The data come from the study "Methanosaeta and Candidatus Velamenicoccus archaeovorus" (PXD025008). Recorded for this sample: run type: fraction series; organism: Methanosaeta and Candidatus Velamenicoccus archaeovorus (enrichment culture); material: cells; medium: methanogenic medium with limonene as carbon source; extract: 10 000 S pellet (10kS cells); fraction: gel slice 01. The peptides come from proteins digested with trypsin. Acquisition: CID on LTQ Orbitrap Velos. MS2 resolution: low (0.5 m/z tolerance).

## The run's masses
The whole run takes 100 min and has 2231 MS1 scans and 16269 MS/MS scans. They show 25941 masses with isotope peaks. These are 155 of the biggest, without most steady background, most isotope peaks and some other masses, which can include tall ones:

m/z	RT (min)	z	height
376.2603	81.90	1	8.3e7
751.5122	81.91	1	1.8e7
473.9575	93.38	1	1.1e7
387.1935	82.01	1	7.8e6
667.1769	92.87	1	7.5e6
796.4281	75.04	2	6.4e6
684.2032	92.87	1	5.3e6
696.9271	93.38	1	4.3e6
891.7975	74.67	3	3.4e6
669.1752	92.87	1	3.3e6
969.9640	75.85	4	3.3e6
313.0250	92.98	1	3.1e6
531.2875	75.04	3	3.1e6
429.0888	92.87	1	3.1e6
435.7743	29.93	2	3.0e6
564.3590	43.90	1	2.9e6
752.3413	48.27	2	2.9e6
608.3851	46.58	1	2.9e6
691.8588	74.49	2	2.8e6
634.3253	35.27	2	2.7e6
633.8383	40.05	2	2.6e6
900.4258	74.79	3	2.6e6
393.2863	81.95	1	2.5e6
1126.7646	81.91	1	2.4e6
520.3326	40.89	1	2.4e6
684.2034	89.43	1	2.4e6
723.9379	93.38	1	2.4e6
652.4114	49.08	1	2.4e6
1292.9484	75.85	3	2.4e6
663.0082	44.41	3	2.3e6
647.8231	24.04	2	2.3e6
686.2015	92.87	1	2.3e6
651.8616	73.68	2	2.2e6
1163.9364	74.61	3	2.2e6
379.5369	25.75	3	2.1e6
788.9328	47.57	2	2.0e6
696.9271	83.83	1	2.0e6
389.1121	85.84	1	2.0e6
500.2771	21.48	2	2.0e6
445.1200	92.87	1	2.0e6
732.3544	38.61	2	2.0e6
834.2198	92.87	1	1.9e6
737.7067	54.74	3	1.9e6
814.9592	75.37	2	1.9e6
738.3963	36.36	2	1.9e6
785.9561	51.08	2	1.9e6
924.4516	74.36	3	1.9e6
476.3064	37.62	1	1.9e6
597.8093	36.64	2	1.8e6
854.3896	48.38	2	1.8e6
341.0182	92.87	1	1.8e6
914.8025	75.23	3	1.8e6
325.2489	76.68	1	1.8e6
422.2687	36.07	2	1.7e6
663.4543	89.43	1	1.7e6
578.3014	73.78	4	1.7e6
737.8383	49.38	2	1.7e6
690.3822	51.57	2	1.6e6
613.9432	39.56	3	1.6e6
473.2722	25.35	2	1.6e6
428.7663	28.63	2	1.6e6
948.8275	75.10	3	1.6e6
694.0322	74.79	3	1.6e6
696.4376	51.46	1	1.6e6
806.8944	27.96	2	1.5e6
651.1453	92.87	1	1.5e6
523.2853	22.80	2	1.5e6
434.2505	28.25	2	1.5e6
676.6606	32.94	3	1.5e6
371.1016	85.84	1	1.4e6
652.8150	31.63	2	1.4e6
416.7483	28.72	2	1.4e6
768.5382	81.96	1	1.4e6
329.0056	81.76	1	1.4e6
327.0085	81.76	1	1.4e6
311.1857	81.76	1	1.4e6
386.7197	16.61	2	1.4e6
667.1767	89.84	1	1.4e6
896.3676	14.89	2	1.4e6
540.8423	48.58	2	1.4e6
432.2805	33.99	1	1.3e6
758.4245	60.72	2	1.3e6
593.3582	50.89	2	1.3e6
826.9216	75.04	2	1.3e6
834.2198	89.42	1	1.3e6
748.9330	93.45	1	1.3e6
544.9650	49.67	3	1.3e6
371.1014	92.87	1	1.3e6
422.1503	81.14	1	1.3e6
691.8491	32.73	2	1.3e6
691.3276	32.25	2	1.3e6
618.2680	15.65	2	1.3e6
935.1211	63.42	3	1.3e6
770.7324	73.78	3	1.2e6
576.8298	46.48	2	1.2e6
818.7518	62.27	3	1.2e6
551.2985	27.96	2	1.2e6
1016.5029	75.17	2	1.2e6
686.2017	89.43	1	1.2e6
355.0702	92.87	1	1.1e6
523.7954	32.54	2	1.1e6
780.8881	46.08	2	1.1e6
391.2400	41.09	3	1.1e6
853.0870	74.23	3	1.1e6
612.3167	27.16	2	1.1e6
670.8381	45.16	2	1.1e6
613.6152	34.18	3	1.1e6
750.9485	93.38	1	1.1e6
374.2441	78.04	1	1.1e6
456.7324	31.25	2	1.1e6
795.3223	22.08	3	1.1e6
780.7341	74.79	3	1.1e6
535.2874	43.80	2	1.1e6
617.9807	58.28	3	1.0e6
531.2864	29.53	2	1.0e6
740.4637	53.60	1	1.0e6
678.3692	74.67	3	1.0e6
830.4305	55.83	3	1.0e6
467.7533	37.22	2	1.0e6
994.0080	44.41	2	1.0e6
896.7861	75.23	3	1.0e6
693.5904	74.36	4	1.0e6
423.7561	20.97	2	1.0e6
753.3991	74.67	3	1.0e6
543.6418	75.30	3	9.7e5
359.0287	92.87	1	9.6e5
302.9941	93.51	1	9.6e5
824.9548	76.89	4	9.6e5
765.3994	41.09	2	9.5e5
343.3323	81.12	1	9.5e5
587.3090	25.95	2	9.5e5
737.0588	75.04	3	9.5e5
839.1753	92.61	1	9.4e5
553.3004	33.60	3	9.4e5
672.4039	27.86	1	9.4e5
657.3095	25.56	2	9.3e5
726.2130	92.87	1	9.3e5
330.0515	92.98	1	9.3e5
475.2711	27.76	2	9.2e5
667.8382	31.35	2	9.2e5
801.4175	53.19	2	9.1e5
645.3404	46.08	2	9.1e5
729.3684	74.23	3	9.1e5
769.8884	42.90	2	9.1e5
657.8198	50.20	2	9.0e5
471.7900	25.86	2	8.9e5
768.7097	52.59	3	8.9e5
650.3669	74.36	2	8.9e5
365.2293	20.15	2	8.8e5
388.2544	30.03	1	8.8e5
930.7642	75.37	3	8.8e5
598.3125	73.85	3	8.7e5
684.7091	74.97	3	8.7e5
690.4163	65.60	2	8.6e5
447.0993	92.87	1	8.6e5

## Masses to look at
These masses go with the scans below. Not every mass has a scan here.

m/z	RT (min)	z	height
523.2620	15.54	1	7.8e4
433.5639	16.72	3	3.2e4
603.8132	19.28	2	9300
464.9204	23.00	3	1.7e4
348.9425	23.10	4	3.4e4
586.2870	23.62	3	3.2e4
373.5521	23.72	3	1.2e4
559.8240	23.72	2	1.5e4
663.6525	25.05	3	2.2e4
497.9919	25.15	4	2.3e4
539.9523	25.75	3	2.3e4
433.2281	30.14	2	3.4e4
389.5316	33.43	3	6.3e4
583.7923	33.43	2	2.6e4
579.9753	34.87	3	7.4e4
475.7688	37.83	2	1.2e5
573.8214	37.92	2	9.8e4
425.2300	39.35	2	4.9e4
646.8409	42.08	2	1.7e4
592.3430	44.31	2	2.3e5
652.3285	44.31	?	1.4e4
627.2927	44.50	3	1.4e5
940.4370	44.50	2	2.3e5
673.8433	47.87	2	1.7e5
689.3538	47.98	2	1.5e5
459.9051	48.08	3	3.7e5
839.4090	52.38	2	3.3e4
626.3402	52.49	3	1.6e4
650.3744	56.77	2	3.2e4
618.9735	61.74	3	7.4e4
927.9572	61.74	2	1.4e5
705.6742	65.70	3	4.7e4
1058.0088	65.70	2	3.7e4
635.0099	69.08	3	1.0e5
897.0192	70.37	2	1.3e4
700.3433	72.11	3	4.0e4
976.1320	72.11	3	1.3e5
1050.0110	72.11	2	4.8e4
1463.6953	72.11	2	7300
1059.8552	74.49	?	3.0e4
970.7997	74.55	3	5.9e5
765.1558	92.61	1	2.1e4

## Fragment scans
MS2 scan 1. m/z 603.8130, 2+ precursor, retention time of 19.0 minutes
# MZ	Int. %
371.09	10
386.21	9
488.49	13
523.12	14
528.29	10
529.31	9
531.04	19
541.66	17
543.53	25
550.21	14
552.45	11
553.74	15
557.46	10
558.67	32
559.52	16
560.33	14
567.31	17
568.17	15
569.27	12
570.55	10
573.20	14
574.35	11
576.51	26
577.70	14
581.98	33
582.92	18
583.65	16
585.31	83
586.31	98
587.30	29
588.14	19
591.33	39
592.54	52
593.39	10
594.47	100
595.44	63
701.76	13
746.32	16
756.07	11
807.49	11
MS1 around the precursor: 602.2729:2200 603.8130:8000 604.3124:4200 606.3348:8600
Rank 1: unknown

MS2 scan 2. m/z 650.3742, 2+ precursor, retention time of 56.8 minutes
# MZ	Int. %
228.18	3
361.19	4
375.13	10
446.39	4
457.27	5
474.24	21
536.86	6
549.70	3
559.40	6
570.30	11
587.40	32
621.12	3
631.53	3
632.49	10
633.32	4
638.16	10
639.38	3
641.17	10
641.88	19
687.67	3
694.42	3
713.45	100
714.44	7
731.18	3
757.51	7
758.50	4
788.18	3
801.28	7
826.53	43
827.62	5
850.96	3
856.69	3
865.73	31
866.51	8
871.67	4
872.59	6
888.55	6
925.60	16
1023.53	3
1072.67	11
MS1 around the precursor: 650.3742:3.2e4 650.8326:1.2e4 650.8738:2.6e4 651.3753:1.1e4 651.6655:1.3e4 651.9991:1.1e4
Rank 1: INFVLPEAQIR - highly likely
Fragment annotation:
* 713.45 = y6
* 826.53 = y7
* 587.40 = b5
* 474.24 = b4
* 925.60 = y8
* 570.30 = b5-NH3
* 1072.67 = y9
* 641.17 = parent-H2O²⁺
* 375.13 = b3
* 714.44 = y6 13C
* 536.86 = y9²⁺
* 559.40 = a5
* 827.62 = y7 13C
* 457.27 = b4-NH3
* 446.39 = a4
* 228.18 = b2

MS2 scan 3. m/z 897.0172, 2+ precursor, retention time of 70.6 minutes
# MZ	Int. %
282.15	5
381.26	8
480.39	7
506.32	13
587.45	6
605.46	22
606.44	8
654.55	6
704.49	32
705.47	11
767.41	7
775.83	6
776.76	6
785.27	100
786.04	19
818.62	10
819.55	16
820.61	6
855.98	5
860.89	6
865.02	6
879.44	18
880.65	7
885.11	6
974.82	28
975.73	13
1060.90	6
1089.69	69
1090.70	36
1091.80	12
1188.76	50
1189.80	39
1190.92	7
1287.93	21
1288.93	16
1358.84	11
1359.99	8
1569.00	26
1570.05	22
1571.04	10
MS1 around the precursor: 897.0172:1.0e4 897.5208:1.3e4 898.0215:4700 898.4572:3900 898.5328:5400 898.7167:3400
Rank 1: SHPLAVVN(+0.98)GVFNAILLK - highly likely; SHPLAVVNGVFN(+0.98)AILLK - less likely
Fragment annotation, assuming the first:
* 785.27 = y15²⁺
* 1089.69 = y10
* 1188.76 = y11
* 1189.80 = y11 13C
* 1090.70 = y10 13C
* 704.49 = b7
* 974.82 = y9
* 1569.00 = y15
* 1570.05 = y15 13C
* 605.46 = b6
* 1287.93 = y12
* 819.55 = b8
* 1288.93 = y12 13C
* 506.32 = b5
* 975.73 = y9 13C
* 1358.84 = y13
* 705.47 = b7 13C
* 818.62 = y7
* 1359.99 = y13 13C
* 606.44 = b6 13C
* 767.41 = b15²⁺
* 654.55 = y6-NH3
* 820.61 = b8 13C
* 587.45 = b6-H2O

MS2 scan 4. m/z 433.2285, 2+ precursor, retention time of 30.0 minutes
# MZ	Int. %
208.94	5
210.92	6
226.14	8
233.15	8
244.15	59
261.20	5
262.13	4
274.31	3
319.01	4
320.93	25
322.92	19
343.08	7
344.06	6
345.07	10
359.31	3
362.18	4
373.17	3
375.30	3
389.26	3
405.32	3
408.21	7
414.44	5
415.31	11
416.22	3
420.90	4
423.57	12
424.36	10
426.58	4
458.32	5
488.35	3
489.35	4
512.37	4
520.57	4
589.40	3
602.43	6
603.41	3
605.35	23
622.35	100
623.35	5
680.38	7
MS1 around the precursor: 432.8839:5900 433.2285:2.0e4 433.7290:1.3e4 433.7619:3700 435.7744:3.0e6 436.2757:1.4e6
Rank 1: FLM(+15.99)VDPK - highly likely
Fragment annotation:
* 622.35 = b5
* 244.15 = y2
* 605.35 = y5
* 233.15 = a2
* 226.14 = y2-H2O
* 408.21 = b3
* 458.32 = y4
* 623.35 = b5 13C
* 261.20 = b2
* 489.35 = b4-H2O
* 359.31 = y3

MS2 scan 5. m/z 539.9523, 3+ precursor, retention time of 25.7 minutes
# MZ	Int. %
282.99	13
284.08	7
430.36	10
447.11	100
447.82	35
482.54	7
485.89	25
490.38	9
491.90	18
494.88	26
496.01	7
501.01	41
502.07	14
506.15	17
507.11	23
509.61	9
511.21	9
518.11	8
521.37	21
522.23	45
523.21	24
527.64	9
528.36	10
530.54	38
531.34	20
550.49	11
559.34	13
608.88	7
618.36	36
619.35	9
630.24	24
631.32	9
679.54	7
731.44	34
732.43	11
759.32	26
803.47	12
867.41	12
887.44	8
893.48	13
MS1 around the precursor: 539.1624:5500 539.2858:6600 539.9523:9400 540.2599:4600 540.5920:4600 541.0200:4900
Rank 1: TRQDEEKISEALAK - almost certain
Fragment annotation:
* 501.01 = b8²⁺
* 618.36 = y6
* 731.44 = y7
* 494.88 = y9²⁺
* 759.32 = b6
* 630.24 = b5
* 531.34 = y5
* 559.34 = y10²⁺
* 732.43 = y7 13C
* 550.49 = y10-H2O²⁺
* 430.36 = y8²⁺
* 631.32 = b5 13C
* 619.35 = y6 13C
* 887.44 = b7
* 608.88 = b10²⁺

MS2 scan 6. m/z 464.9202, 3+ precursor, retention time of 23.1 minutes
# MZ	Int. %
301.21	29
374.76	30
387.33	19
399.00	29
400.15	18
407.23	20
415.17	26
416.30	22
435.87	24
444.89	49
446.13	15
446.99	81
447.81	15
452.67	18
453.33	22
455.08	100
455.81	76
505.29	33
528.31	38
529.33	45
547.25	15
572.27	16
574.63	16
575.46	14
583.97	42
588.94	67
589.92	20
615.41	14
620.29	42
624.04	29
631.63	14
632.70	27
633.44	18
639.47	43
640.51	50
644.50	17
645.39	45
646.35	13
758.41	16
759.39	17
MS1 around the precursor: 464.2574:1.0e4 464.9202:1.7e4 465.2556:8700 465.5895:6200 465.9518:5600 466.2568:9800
Rank 1: LLRFDKDTQEK - almost certain
Fragment annotation:
* 640.51 = y10²⁺
* 444.89 = b7²⁺
* 645.39 = b5
* 620.29 = y5
* 583.97 = y9²⁺
* 505.29 = y4
* 374.76 = y6²⁺
* 624.04 = b10²⁺
* 435.87 = b7-H2O²⁺
* 646.35 = b5 13C

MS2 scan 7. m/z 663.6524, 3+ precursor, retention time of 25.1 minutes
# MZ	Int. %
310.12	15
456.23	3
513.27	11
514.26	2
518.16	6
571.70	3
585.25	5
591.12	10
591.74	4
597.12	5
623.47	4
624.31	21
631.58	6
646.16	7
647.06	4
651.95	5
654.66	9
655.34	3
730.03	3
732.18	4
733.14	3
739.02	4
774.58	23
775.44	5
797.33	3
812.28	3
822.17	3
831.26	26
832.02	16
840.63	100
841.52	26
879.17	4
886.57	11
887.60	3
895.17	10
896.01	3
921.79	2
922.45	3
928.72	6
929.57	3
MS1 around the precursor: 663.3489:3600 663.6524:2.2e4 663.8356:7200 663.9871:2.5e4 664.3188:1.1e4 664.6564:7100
Rank 1: AEQLAQTHHTQAFTDYK - almost certain
Fragment annotation:
* 840.63 = b15²⁺
* 831.26 = y14²⁺ or b15-H2O²⁺
* 774.58 = y13²⁺
* 624.31 = y10²⁺ or b6-NH3
* 310.12 = y2
* 513.27 = b5
* 591.12 = y15-H2O³⁺
* 895.17 = y15²⁺
* 739.02 = y12²⁺
* 655.34 = y5-H2O
* 514.26 = b5 13C

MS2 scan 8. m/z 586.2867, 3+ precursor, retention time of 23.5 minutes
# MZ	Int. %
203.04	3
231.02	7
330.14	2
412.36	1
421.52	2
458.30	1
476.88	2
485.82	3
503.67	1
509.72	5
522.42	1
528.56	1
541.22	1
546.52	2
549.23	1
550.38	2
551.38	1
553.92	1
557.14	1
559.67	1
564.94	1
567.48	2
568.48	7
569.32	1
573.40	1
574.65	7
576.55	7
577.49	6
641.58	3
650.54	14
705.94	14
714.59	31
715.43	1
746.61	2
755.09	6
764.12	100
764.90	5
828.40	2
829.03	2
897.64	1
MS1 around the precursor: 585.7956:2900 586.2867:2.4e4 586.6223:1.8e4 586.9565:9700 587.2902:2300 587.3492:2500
Rank 1: TEVQEAEEPFGKHQK - almost certain
Fragment annotation:
* 764.12 = y13²⁺
* 714.59 = y12²⁺
* 650.54 = y11²⁺
* 231.02 = b2
* 755.09 = y13-H2O²⁺
* 509.72 = y13³⁺
* 485.82 = y8²⁺
* 203.04 = a2
* 828.40 = y14²⁺
* 550.38 = y9²⁺

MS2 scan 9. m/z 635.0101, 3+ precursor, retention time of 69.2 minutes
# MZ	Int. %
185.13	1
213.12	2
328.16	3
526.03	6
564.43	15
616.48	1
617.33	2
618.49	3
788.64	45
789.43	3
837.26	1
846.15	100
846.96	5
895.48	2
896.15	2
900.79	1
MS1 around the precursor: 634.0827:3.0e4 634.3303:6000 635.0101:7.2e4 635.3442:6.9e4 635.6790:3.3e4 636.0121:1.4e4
Rank 1: LVDPQDYLSVIKEEVR - highly likely
Fragment annotation:
* 846.15 = y14²⁺
* 788.64 = y13²⁺
* 564.43 = y14³⁺
* 526.03 = y13³⁺
* 328.16 = b3
* 618.49 = y10²⁺
* 895.48 = y15²⁺
* 213.12 = b2

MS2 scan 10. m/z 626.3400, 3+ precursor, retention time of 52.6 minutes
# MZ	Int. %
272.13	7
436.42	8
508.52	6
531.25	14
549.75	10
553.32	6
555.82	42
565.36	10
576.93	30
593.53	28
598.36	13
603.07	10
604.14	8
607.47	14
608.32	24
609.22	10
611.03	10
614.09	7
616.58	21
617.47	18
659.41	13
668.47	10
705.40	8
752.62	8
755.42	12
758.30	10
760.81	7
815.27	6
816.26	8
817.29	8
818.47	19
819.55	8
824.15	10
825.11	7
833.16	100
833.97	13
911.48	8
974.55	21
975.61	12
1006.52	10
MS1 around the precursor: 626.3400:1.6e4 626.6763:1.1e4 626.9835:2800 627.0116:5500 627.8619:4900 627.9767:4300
Rank 1: VIGSGKDAYDIVKDAVAR - almost certain
Fragment annotation:
* 833.16 = y16²⁺
* 555.82 = y16³⁺
* 593.53 = y17³⁺
* 531.25 = y5
* 659.41 = y6
* 668.47 = y12²⁺
* 824.15 = y16-H2O²⁺
* 758.30 = y7
* 1006.52 = b10
* 611.03 = y11²⁺
* 436.42 = y8²⁺
* 816.26 = b16²⁺
* 760.81 = y14²⁺
* 272.13 = b6²⁺

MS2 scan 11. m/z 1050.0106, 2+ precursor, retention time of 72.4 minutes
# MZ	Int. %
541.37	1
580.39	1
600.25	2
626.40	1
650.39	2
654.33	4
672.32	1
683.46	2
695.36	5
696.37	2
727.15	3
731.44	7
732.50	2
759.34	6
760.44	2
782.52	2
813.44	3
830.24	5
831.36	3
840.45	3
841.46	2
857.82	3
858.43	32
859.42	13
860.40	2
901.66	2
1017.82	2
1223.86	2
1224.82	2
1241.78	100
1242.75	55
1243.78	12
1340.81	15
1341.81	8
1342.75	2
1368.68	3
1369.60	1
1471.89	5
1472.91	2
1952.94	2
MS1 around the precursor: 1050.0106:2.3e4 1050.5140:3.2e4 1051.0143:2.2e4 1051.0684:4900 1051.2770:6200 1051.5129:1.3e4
Rank 1: YYDWMVPQDAVGDSVLIK - highly likely
Fragment annotation:
* 1241.78 = y12
* 1242.75 = y12 13C
* 858.43 = b6
* 1340.81 = y13
* 859.42 = b6 13C
* 1341.81 = y13 13C
* 759.34 = b5
* 1471.89 = y14
* 813.44 = y8-NH3
* 1368.68 = b11
* 840.45 = b6-H2O
* 1472.91 = y14 13C
* 901.66 = y9
* 760.44 = b5 13C
* 1952.94 = b17
* 1369.60 = b11 13C

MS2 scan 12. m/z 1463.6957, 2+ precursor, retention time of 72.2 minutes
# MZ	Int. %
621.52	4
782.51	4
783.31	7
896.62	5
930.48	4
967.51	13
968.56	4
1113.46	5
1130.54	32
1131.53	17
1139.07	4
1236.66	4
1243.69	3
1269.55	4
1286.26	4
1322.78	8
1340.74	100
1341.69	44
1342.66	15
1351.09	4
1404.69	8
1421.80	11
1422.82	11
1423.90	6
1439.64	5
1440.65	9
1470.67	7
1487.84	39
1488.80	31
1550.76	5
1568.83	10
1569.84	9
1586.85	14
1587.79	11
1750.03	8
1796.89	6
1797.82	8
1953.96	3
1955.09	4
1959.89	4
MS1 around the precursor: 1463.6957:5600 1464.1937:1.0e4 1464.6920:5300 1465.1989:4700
Rank 1: ELITTVNDSGM(+15.99)YVFPIYANTDFQSGK - highly likely
Fragment annotation:
* 1340.74 = y12
* 1341.69 = y12 13C
* 1487.84 = y13
* 1130.54 = y10
* 1488.80 = y13 13C
* 1131.53 = y10 13C
* 1586.85 = y14 or b14
* 967.51 = y9
* 1421.80 = b13-H2O
* 1422.82 = b13-H2O 13C
* 1568.83 = b14-H2O or y14-H2O
* 1797.82 = b16 13C
* 1750.03 = y15
* 1470.67 = y13-NH3
* 1796.89 = b16
* 1439.64 = b13
* 896.62 = y8
* 1286.26 = y23²⁺
* 968.56 = y9 13C
* 1955.09 = y17 13C
* 1959.89 = b17
* 782.51 = y7
* 1243.69 = y11
* 1953.96 = y17

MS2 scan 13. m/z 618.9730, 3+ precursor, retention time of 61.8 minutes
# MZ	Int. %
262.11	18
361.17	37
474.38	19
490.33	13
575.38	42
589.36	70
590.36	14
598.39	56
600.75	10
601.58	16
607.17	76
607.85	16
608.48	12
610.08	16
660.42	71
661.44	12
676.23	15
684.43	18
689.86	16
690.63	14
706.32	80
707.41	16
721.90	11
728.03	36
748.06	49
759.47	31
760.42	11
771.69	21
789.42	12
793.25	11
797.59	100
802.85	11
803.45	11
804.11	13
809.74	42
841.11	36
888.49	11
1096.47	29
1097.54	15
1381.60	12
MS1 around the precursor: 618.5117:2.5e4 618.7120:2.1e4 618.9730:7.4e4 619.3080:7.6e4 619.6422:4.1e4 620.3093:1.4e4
Rank 1: SYIQDVSSSEVADLVSR - almost certain
Fragment annotation:
* 797.59 = b15²⁺
* 706.32 = b6
* 607.17 = b5
* 660.42 = y6
* 589.36 = y5
* 598.39 = b11²⁺
* 748.06 = b14²⁺
* 575.38 = y11²⁺
* 361.17 = y3
* 841.11 = b16²⁺
* 759.47 = y7
* 1096.47 = b10
* 474.38 = y4
* 262.11 = y2
* 707.41 = b6 13C
* 1097.54 = b10 13C
* 590.36 = y5 13C
* 661.44 = y6 13C
* 1381.60 = b13
* 888.49 = y8
* 802.85 = y15²⁺
* 793.25 = b7
* 760.42 = y7 13C

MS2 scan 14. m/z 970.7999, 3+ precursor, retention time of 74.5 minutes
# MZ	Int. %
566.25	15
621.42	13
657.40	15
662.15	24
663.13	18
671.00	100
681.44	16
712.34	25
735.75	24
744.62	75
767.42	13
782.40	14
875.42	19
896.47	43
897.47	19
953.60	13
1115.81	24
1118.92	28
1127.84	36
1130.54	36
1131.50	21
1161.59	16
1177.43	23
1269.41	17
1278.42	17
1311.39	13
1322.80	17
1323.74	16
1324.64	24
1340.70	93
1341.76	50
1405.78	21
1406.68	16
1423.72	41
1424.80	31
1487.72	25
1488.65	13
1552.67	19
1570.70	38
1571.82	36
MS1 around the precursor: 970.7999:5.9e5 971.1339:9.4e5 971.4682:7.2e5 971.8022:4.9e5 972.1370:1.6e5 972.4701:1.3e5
Against scan 12, the neutral mass is about 16.00 Da lighter. The peaks in common include scan 12's y7, y8, y10, y12 and y13. Moved by the same mass, divided by the ion's charge: that scan's b13 to 1423.72, y23²⁺ to 1278.42.
Rank 1: ELITTVNDSGMYVFPIYANTDFQSGK - highly likely
Fragment annotation:
* 671.00 = y12²⁺
* 1340.70 = y12
* 744.62 = y13²⁺
* 1341.76 = y12 13C
* 896.47 = y8
* 1423.72 = b13
* 1570.70 = b14
* 1571.82 = b14 13C
* 1127.84 = y20²⁺
* 1130.54 = y10
* 1424.80 = b13 13C
* 1487.72 = y13
* 712.34 = b13²⁺
* 1324.64 = b12
* 1115.81 = b20²⁺
* 1177.43 = y21²⁺
* 1131.50 = y10 13C
* 897.47 = y8 13C
* 875.42 = y15²⁺
* 1278.42 = y23²⁺
* 1161.59 = b11
* 681.44 = y6
* 566.25 = y5
* 657.40 = b6
* 782.40 = y7
* 1488.65 = y13 13C

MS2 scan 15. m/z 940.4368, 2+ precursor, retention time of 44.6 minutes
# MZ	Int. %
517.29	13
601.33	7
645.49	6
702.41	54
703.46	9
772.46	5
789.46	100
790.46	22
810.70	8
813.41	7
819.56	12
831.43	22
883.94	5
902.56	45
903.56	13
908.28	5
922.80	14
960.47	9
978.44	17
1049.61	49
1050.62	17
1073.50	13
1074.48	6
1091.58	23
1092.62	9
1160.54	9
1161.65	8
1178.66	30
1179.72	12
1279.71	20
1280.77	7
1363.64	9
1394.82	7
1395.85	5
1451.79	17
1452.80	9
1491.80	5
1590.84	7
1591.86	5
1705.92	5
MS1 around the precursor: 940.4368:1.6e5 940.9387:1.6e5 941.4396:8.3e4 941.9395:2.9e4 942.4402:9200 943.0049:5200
Rank 1: IEDAGDTEFLSGQQVDR - almost certain
Fragment annotation:
* 789.46 = y7
* 702.41 = y6 or b7
* 1049.61 = y9
* 902.56 = y8
* 1178.66 = y10
* 1091.58 = b10
* 790.46 = y7 13C
* 831.43 = b8
* 1279.71 = y11
* 1451.79 = y13
* 978.44 = b9
* 1050.62 = y9 13C
* 517.29 = y4
* 903.56 = y8 13C
* 1073.50 = b10-H2O
* 819.56 = y15²⁺
* 1179.72 = y10 13C
* 960.47 = b9-H2O
* 1363.64 = b13
* 1160.54 = b11-H2O
* 1092.62 = b10 13C
* 1452.80 = y13 13C
* 1280.77 = y11 13C
* 1590.84 = b15
* 601.33 = b6
* 1394.82 = y12
* 813.41 = b8-H2O
* 645.49 = y5
* 1074.48 = b10-H2O 13C
* 1491.80 = b14
* 1705.92 = b16
* 772.46 = y7-NH3
* 1395.85 = y12 13C
* 1591.86 = b15 13C
* 883.94 = y16²⁺

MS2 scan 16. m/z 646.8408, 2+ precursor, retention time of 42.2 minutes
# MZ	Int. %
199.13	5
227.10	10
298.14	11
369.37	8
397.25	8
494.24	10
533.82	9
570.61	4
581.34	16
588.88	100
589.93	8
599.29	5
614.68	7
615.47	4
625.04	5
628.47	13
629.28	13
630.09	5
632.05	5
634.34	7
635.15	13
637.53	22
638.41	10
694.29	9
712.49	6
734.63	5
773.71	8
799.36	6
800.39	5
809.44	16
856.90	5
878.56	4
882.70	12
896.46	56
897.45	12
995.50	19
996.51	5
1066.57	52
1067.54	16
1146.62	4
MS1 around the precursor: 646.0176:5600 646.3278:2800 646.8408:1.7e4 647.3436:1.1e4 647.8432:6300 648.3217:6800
Rank 1: LIAVSDLSEAM(+15.99)K - almost certain
Fragment annotation:
* 896.46 = y8
* 1066.57 = y10
* 995.50 = y9
* 809.44 = y7
* 1067.54 = y10 13C
* 581.34 = y5 or b6-H2O
* 897.45 = y8 13C
* 298.14 = b3
* 494.24 = y4
* 227.10 = b2
* 533.82 = y10²⁺
* 694.29 = y6
* 369.37 = a4
* 397.25 = b4
* 712.49 = b7
* 799.36 = b8
* 996.51 = y9 13C
* 599.29 = b6
* 199.13 = a2
* 878.56 = y8-H2O
* 1146.62 = b11

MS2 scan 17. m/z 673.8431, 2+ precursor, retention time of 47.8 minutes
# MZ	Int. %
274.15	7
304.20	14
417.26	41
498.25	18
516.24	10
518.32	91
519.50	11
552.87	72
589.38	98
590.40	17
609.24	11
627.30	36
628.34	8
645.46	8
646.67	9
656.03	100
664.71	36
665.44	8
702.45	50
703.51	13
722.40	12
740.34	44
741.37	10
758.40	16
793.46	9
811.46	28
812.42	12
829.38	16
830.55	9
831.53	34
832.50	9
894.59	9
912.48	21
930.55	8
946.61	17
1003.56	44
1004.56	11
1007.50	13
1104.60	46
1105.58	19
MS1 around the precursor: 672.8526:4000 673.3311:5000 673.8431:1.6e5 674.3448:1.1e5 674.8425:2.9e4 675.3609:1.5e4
Rank 1: ELTGDELATLER - almost certain
Fragment annotation:
* 589.38 = y5
* 518.32 = y4
* 552.87 = y10²⁺
* 702.45 = y6
* 1104.60 = y10
* 1003.56 = y9
* 740.34 = b7-H2O
* 417.26 = y3
* 664.71 = parent-H2O²⁺
* 627.30 = b6-H2O
* 831.53 = y7
* 811.46 = b8-H2O
* 912.48 = b9-H2O
* 1105.58 = y10 13C
* 498.25 = b5-H2O
* 590.40 = y5 13C
* 946.61 = y8
* 758.40 = b7
* 829.38 = b8
* 304.20 = y2
* 703.51 = y6 13C
* 812.42 = b8-H2O 13C
* 519.50 = y4 13C
* 1004.56 = y9 13C
* 741.37 = b7-H2O 13C
* 516.24 = b5
* 830.55 = b8 13C
* 832.50 = y7 13C
* 645.46 = b6
* 930.55 = b9

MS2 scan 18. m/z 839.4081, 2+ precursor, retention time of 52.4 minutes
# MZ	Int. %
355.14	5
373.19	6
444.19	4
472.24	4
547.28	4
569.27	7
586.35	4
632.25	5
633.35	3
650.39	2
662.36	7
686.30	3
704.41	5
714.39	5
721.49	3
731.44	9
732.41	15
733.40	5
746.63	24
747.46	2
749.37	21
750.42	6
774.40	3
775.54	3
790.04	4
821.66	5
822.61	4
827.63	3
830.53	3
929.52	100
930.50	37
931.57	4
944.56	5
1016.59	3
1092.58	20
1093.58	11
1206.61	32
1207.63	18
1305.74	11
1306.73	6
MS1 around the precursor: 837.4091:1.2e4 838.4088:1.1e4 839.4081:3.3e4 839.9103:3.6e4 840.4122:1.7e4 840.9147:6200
Rank 1: VSWVNYPGLDSSPEK - almost certain
Fragment annotation:
* 929.52 = y9
* 930.50 = y9 13C
* 1206.61 = y11
* 746.63 = y13²⁺
* 749.37 = b6
* 1092.58 = y10
* 1207.63 = y11 13C
* 732.41 = b6-NH3
* 1305.74 = y12 or b12
* 1093.58 = y10 13C
* 731.44 = b6-H2O
* 569.27 = b5-NH3
* 662.36 = y6
* 750.42 = b6 13C
* 355.14 = b3-H2O
* 733.40 = b6-NH3 13C
* 790.04 = y14²⁺
* 547.28 = y5
* 472.24 = b4
* 586.35 = b5
* 830.53 = parent-H2O²⁺
* 1016.59 = b9
* 721.49 = a6

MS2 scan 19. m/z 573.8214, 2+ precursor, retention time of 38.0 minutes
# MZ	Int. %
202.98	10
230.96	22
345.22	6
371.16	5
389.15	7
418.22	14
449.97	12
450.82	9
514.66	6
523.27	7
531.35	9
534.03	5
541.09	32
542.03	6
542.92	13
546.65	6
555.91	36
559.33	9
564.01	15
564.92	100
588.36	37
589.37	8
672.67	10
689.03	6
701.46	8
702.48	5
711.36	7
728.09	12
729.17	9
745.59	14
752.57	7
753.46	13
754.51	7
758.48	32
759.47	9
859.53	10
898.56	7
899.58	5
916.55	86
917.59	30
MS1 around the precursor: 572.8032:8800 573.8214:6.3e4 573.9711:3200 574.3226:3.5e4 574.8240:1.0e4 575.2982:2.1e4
Rank 1: TEGTGLGLSIAK - almost certain
Fragment annotation:
* 564.92 = parent-H2O²⁺
* 916.55 = y10
* 588.36 = y6
* 758.48 = y8
* 917.59 = y10 13C
* 230.96 = b2
* 418.22 = y4
* 449.97 = y10-H2O²⁺
* 202.98 = a2
* 859.53 = y9
* 759.47 = y8 13C
* 559.33 = b6
* 531.35 = y5
* 701.46 = y7
* 589.37 = y6 13C
* 898.56 = y10-H2O
* 523.27 = y11²⁺
* 389.15 = b4
* 711.36 = b8-H2O
* 371.16 = b4-H2O

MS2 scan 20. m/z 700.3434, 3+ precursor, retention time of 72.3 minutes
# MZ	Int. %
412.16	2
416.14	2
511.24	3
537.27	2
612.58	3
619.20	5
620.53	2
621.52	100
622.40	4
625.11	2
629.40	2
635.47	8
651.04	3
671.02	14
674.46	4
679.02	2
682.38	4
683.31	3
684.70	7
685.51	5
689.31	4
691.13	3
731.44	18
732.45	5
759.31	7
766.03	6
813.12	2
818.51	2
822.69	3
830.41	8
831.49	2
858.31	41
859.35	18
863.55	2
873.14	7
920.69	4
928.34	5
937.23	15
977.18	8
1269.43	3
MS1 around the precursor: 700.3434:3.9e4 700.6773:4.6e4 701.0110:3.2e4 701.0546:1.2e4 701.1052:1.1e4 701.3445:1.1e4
Rank 1: YYDWMVPQDAVGDSVLIK - highly likely
Fragment annotation:
* 621.52 = y12²⁺
* 858.31 = b6
* 859.35 = b6 13C
* 731.44 = y7
* 937.23 = b7-H2O
* 671.02 = y13²⁺
* 635.47 = b10²⁺
* 830.41 = y8
* 977.18 = b17²⁺
* 759.31 = b5
* 684.70 = b11²⁺
* 732.45 = y7 13C
* 674.46 = y6
* 920.69 = b16²⁺
* 1269.43 = b10
* 831.49 = y8 13C

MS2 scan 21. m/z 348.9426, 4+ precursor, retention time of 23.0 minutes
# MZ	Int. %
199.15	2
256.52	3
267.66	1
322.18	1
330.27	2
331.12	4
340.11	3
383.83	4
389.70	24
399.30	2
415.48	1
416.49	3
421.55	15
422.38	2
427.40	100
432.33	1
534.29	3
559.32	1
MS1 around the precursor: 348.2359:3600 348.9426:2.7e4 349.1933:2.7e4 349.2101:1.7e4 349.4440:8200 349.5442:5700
Rank 1: LLRFDKDTQEK - highly likely
Fragment annotation:
* 427.40 = y10³⁺
* 389.70 = y9³⁺
* 421.55 = y10-H2O³⁺ or y10-NH3³⁺
* 199.15 = a2

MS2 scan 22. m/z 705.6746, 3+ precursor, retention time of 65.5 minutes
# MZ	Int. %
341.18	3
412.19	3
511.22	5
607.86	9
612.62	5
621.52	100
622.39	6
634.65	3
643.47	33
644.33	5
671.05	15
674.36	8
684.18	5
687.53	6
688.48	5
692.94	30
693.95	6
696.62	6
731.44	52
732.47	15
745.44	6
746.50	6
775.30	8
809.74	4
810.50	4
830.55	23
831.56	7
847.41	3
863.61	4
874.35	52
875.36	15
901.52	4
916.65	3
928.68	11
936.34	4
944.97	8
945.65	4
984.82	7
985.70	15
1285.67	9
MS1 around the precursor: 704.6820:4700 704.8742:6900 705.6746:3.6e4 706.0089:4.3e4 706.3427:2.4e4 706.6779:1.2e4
Relative to scan 20, this peptide measures about 15.99 Da heavier. The peaks in common include scan 20's y6, y7, y8, y12²⁺ and y13²⁺. Shifted by that mass, divided by the ion's charge: that scan's b5 to 775.30, b6 to 874.35, b10 to 1285.67, b10²⁺ to 643.47, b11²⁺ to 692.94.
Rank 1: YYDWM(+15.99)VPQDAVGDSVLIK - highly likely
Fragment annotation:
* 621.52 = y12²⁺
* 874.35 = b6
* 731.44 = y7
* 643.47 = b10²⁺
* 692.94 = b11²⁺
* 830.55 = y8
* 732.47 = y7 13C
* 671.05 = y13²⁺
* 875.36 = b6 13C
* 928.68 = b16²⁺
* 607.86 = b9²⁺
* 1285.67 = b10
* 674.36 = y6
* 775.30 = b5
* 831.56 = y8 13C
* 901.52 = y9

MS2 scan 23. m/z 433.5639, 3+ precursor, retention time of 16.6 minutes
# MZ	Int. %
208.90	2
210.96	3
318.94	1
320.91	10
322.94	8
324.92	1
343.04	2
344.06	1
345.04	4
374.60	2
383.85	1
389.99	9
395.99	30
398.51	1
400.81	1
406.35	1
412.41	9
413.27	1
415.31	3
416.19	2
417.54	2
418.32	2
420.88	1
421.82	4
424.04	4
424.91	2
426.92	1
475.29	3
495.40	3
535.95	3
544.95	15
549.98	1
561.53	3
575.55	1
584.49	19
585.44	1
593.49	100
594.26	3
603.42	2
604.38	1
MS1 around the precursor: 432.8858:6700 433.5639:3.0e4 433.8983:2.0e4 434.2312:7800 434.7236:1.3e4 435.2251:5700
Rank 1: IPVHM(+15.99)TETINK - almost certain
Fragment annotation:
* 593.49 = y10²⁺
* 395.99 = y10³⁺
* 584.49 = y10-H2O²⁺
* 544.95 = y9²⁺
* 412.41 = b7²⁺
* 389.99 = y10-H2O³⁺
* 210.96 = b2
* 475.29 = y4
* 495.40 = y8²⁺

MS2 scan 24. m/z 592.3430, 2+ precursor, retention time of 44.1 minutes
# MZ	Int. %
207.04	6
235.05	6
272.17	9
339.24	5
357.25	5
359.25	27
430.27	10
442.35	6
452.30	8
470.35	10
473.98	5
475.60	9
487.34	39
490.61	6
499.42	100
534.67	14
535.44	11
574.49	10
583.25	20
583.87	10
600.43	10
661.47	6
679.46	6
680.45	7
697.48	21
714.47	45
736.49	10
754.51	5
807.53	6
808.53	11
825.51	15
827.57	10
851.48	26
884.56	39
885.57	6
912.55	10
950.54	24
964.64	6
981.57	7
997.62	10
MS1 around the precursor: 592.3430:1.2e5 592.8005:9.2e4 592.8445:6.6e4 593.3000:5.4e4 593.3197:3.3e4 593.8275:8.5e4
Rank 1: SVIGINIGASPR - almost certain
Fragment annotation:
* 499.42 = y10²⁺
* 714.47 = y7
* 487.34 = y5
* 884.56 = y9
* 359.25 = y3
* 697.48 = b7
* 583.25 = parent-H2O²⁺
* 825.51 = b9
* 808.53 = b9-NH3
* 470.35 = b5
* 912.55 = b10
* 430.27 = y4
* 827.57 = y8
* 736.49 = b8-H2O
* 600.43 = y6
* 997.62 = y10
* 272.17 = y2 or a3
* 452.30 = b5-H2O
* 981.57 = a11
* 680.45 = b7-NH3
* 885.57 = y9 13C
* 807.53 = b9-H2O
* 442.35 = a5
* 679.46 = b7-H2O
* 357.25 = b4
* 339.24 = b4-H2O
* 754.51 = b8

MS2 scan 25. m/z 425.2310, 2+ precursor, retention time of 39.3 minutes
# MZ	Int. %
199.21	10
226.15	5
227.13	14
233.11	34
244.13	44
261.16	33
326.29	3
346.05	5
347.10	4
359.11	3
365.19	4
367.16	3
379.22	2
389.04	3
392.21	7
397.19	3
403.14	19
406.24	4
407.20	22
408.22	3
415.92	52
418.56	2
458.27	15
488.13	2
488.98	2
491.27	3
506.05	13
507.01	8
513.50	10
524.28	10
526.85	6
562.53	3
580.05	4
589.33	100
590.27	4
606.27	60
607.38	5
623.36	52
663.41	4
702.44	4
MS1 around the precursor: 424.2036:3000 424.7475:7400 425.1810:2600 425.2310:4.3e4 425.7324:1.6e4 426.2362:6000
Against scan 4, the neutral mass is about 16.00 Da lighter. The peaks in common include that scan's b2, y2, y3 and y4. Moved by the same mass: that scan's b3 to 392.21, b5 to 606.27, y5 to 589.33.
Rank 1: FLMVDPK - almost certain
Fragment annotation:
* 589.33 = y5
* 606.27 = b5
* 415.92 = parent-H2O²⁺
* 244.13 = y2
* 233.11 = a2
* 261.16 = b2
* 458.27 = y4
* 227.13 = y2-NH3
* 392.21 = b3
* 607.38 = b5 13C
* 226.15 = y2-H2O
* 702.44 = y6
* 590.27 = y5 13C
* 491.27 = b4
* 359.11 = y3

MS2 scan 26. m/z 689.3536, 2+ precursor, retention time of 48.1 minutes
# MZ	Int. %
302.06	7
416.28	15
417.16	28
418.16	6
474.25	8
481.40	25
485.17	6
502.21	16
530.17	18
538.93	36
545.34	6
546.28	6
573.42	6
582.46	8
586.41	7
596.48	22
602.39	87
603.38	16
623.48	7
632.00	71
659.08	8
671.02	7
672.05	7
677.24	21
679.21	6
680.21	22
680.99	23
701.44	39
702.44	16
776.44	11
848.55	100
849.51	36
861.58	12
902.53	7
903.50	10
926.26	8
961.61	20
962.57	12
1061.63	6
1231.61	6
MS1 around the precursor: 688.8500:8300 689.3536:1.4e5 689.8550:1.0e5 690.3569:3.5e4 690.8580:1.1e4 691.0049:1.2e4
Rank 1: DADDIFVGEIRK - almost certain
Fragment annotation:
* 848.55 = y7
* 602.39 = y5
* 632.00 = y11²⁺
* 701.44 = y6
* 849.51 = y7 13C
* 538.93 = y9²⁺
* 417.16 = b4
* 481.40 = y8²⁺
* 680.21 = parent-H2O²⁺
* 596.48 = y10²⁺
* 677.24 = b6
* 961.61 = y8
* 530.17 = b5
* 702.44 = y6 13C
* 502.21 = a5
* 603.38 = y5 13C
* 416.28 = y3
* 962.57 = y8 13C
* 776.44 = b7
* 302.06 = b3
* 545.34 = y4
* 1231.61 = b11
* 418.16 = b4 13C

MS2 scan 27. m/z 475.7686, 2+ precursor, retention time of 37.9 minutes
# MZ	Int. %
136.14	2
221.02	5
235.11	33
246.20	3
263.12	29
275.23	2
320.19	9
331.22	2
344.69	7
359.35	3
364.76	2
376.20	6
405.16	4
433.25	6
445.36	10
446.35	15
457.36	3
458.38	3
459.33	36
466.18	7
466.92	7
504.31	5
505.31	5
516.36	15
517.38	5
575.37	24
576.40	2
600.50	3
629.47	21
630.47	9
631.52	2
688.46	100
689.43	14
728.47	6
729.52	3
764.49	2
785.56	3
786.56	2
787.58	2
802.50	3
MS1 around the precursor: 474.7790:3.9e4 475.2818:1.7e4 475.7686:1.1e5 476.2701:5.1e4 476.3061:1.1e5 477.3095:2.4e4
Rank 1: YVIESLAR - almost certain
Fragment annotation:
* 688.46 = y6
* 235.11 = a2
* 263.12 = b2
* 575.37 = y5
* 446.35 = y4
* 689.43 = y6 13C
* 466.92 = parent-H2O²⁺
* 376.20 = b3
* 505.31 = b4
* 359.35 = y3
* 246.20 = y2
* 787.58 = y7
* 576.40 = y5 13C

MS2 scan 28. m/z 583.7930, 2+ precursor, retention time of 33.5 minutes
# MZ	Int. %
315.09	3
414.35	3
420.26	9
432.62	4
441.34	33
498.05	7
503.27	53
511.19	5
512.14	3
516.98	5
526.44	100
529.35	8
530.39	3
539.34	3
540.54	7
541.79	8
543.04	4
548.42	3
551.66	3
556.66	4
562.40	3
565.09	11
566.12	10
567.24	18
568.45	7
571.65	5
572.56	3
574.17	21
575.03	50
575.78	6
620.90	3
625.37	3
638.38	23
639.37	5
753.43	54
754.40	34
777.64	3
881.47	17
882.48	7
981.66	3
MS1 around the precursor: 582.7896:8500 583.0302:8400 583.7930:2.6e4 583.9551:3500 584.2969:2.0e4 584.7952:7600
Rank 1: DGIKDAFSTGR - almost certain
Fragment annotation:
* 526.44 = y10²⁺
* 753.43 = y7
* 575.03 = parent-H2O²⁺
* 754.40 = y7 13C
* 441.34 = y8²⁺
* 638.38 = y6
* 567.24 = y5
* 881.47 = y8
* 420.26 = y4
* 529.35 = b5
* 882.48 = y8 13C
* 639.37 = y6 13C
* 530.39 = b5 13C
* 414.35 = b4

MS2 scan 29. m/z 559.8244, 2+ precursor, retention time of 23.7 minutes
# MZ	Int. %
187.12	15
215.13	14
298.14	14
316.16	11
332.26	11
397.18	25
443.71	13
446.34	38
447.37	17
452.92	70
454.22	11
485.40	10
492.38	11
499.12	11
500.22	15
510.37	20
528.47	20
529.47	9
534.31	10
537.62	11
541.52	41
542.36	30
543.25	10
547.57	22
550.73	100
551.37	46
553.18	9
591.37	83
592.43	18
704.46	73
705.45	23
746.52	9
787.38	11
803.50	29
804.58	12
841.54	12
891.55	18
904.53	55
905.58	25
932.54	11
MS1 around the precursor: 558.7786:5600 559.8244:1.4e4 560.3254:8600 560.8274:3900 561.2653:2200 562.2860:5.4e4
Rank 1: TLTVLGSN(+0.98)GKK - almost certain
Fragment annotation:
* 550.73 = parent-H2O²⁺
* 591.37 = y6
* 704.46 = y7
* 452.92 = y9²⁺
* 904.53 = y9
* 803.50 = y8
* 905.58 = y9 13C
* 705.45 = y7 13C
* 510.37 = b5-H2O
* 528.47 = b5
* 592.43 = y6 13C
* 187.12 = a2
* 215.13 = b2
* 298.14 = b3-H2O
* 804.58 = y8 13C
* 332.26 = y3
* 787.38 = b8
* 316.16 = b3
* 534.31 = y5
* 529.47 = b5 13C

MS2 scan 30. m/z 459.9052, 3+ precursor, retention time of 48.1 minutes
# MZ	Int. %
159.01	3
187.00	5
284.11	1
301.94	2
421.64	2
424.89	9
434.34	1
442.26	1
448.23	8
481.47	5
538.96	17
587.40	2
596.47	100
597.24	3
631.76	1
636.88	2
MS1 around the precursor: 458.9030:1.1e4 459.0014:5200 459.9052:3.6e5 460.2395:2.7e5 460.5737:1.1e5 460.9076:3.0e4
The same neutral mass as scan 26, in a different charge state and at about the same time. Recurring here: scan 26's y8²⁺, y9²⁺ and y10²⁺.
Rank 1: DADDIFVGEIRK - highly likely
Fragment annotation:
* 596.47 = y10²⁺
* 538.96 = y9²⁺
* 424.89 = y7²⁺
* 481.47 = y8²⁺
* 187.00 = b2
* 159.01 = a2

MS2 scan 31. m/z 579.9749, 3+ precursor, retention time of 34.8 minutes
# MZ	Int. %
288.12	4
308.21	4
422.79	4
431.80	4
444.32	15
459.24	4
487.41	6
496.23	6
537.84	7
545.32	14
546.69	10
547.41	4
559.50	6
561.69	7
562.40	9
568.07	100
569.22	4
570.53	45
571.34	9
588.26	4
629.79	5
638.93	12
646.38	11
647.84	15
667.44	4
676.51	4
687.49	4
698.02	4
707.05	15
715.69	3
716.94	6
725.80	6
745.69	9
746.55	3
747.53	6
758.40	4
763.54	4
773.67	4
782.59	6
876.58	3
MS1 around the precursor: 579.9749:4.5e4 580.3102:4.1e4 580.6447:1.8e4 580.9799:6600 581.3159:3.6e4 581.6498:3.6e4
Rank 1: GHIPLGGTEETTTGVIR - almost certain
Fragment annotation:
* 444.32 = y4
* 647.84 = b13²⁺
* 707.05 = y14-H2O²⁺
* 545.32 = y5
* 638.93 = b13-H2O²⁺
* 646.38 = y6
* 546.69 = b11²⁺
* 782.59 = b16²⁺
* 747.53 = y7
* 496.23 = b10²⁺
* 308.21 = b3
* 676.51 = b14²⁺
* 431.80 = b9²⁺
* 876.58 = y8

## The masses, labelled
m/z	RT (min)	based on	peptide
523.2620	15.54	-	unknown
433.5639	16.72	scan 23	IPVHM(+15.99)TETINK
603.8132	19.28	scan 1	unknown
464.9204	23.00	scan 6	LLRFDKDTQEK
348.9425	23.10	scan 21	LLRFDKDTQEK
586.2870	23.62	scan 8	TEVQEAEEPFGKHQK
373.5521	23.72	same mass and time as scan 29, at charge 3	TLTVLGSN(+0.98)GKK
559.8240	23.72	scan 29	TLTVLGSN(+0.98)GKK
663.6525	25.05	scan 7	AEQLAQTHHTQAFTDYK
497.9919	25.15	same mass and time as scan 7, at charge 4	AEQLAQTHHTQAFTDYK
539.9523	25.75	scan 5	TRQDEEKISEALAK
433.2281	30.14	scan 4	FLM(+15.99)VDPK
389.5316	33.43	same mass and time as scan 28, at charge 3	DGIKDAFSTGR
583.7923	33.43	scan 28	DGIKDAFSTGR
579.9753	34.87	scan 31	GHIPLGGTEETTTGVIR
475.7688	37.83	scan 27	YVIESLAR
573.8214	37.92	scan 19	TEGTGLGLSIAK
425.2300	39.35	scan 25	FLMVDPK
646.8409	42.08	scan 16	LIAVSDLSEAM(+15.99)K
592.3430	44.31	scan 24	SVIGINIGASPR
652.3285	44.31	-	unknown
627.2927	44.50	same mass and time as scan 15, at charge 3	IEDAGDTEFLSGQQVDR
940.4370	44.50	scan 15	IEDAGDTEFLSGQQVDR
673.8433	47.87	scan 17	ELTGDELATLER
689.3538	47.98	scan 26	DADDIFVGEIRK
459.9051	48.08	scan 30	DADDIFVGEIRK
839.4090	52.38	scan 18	VSWVNYPGLDSSPEK
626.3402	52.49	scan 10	VIGSGKDAYDIVKDAVAR
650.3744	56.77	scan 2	INFVLPEAQIR
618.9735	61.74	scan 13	SYIQDVSSSEVADLVSR
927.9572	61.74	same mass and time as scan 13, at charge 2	SYIQDVSSSEVADLVSR
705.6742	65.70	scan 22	YYDWM(+15.99)VPQDAVGDSVLIK
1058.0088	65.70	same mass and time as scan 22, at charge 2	YYDWM(+15.99)VPQDAVGDSVLIK
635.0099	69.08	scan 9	LVDPQDYLSVIKEEVR
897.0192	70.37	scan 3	SHPLAVVN(+0.98)GVFNAILLK (site uncertain)
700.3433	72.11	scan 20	YYDWMVPQDAVGDSVLIK
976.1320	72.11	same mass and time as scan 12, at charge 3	ELITTVNDSGM(+15.99)YVFPIYANTDFQSGK
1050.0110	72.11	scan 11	YYDWMVPQDAVGDSVLIK
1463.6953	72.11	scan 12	ELITTVNDSGM(+15.99)YVFPIYANTDFQSGK
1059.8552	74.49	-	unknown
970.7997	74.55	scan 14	ELITTVNDSGMYVFPIYANTDFQSGK
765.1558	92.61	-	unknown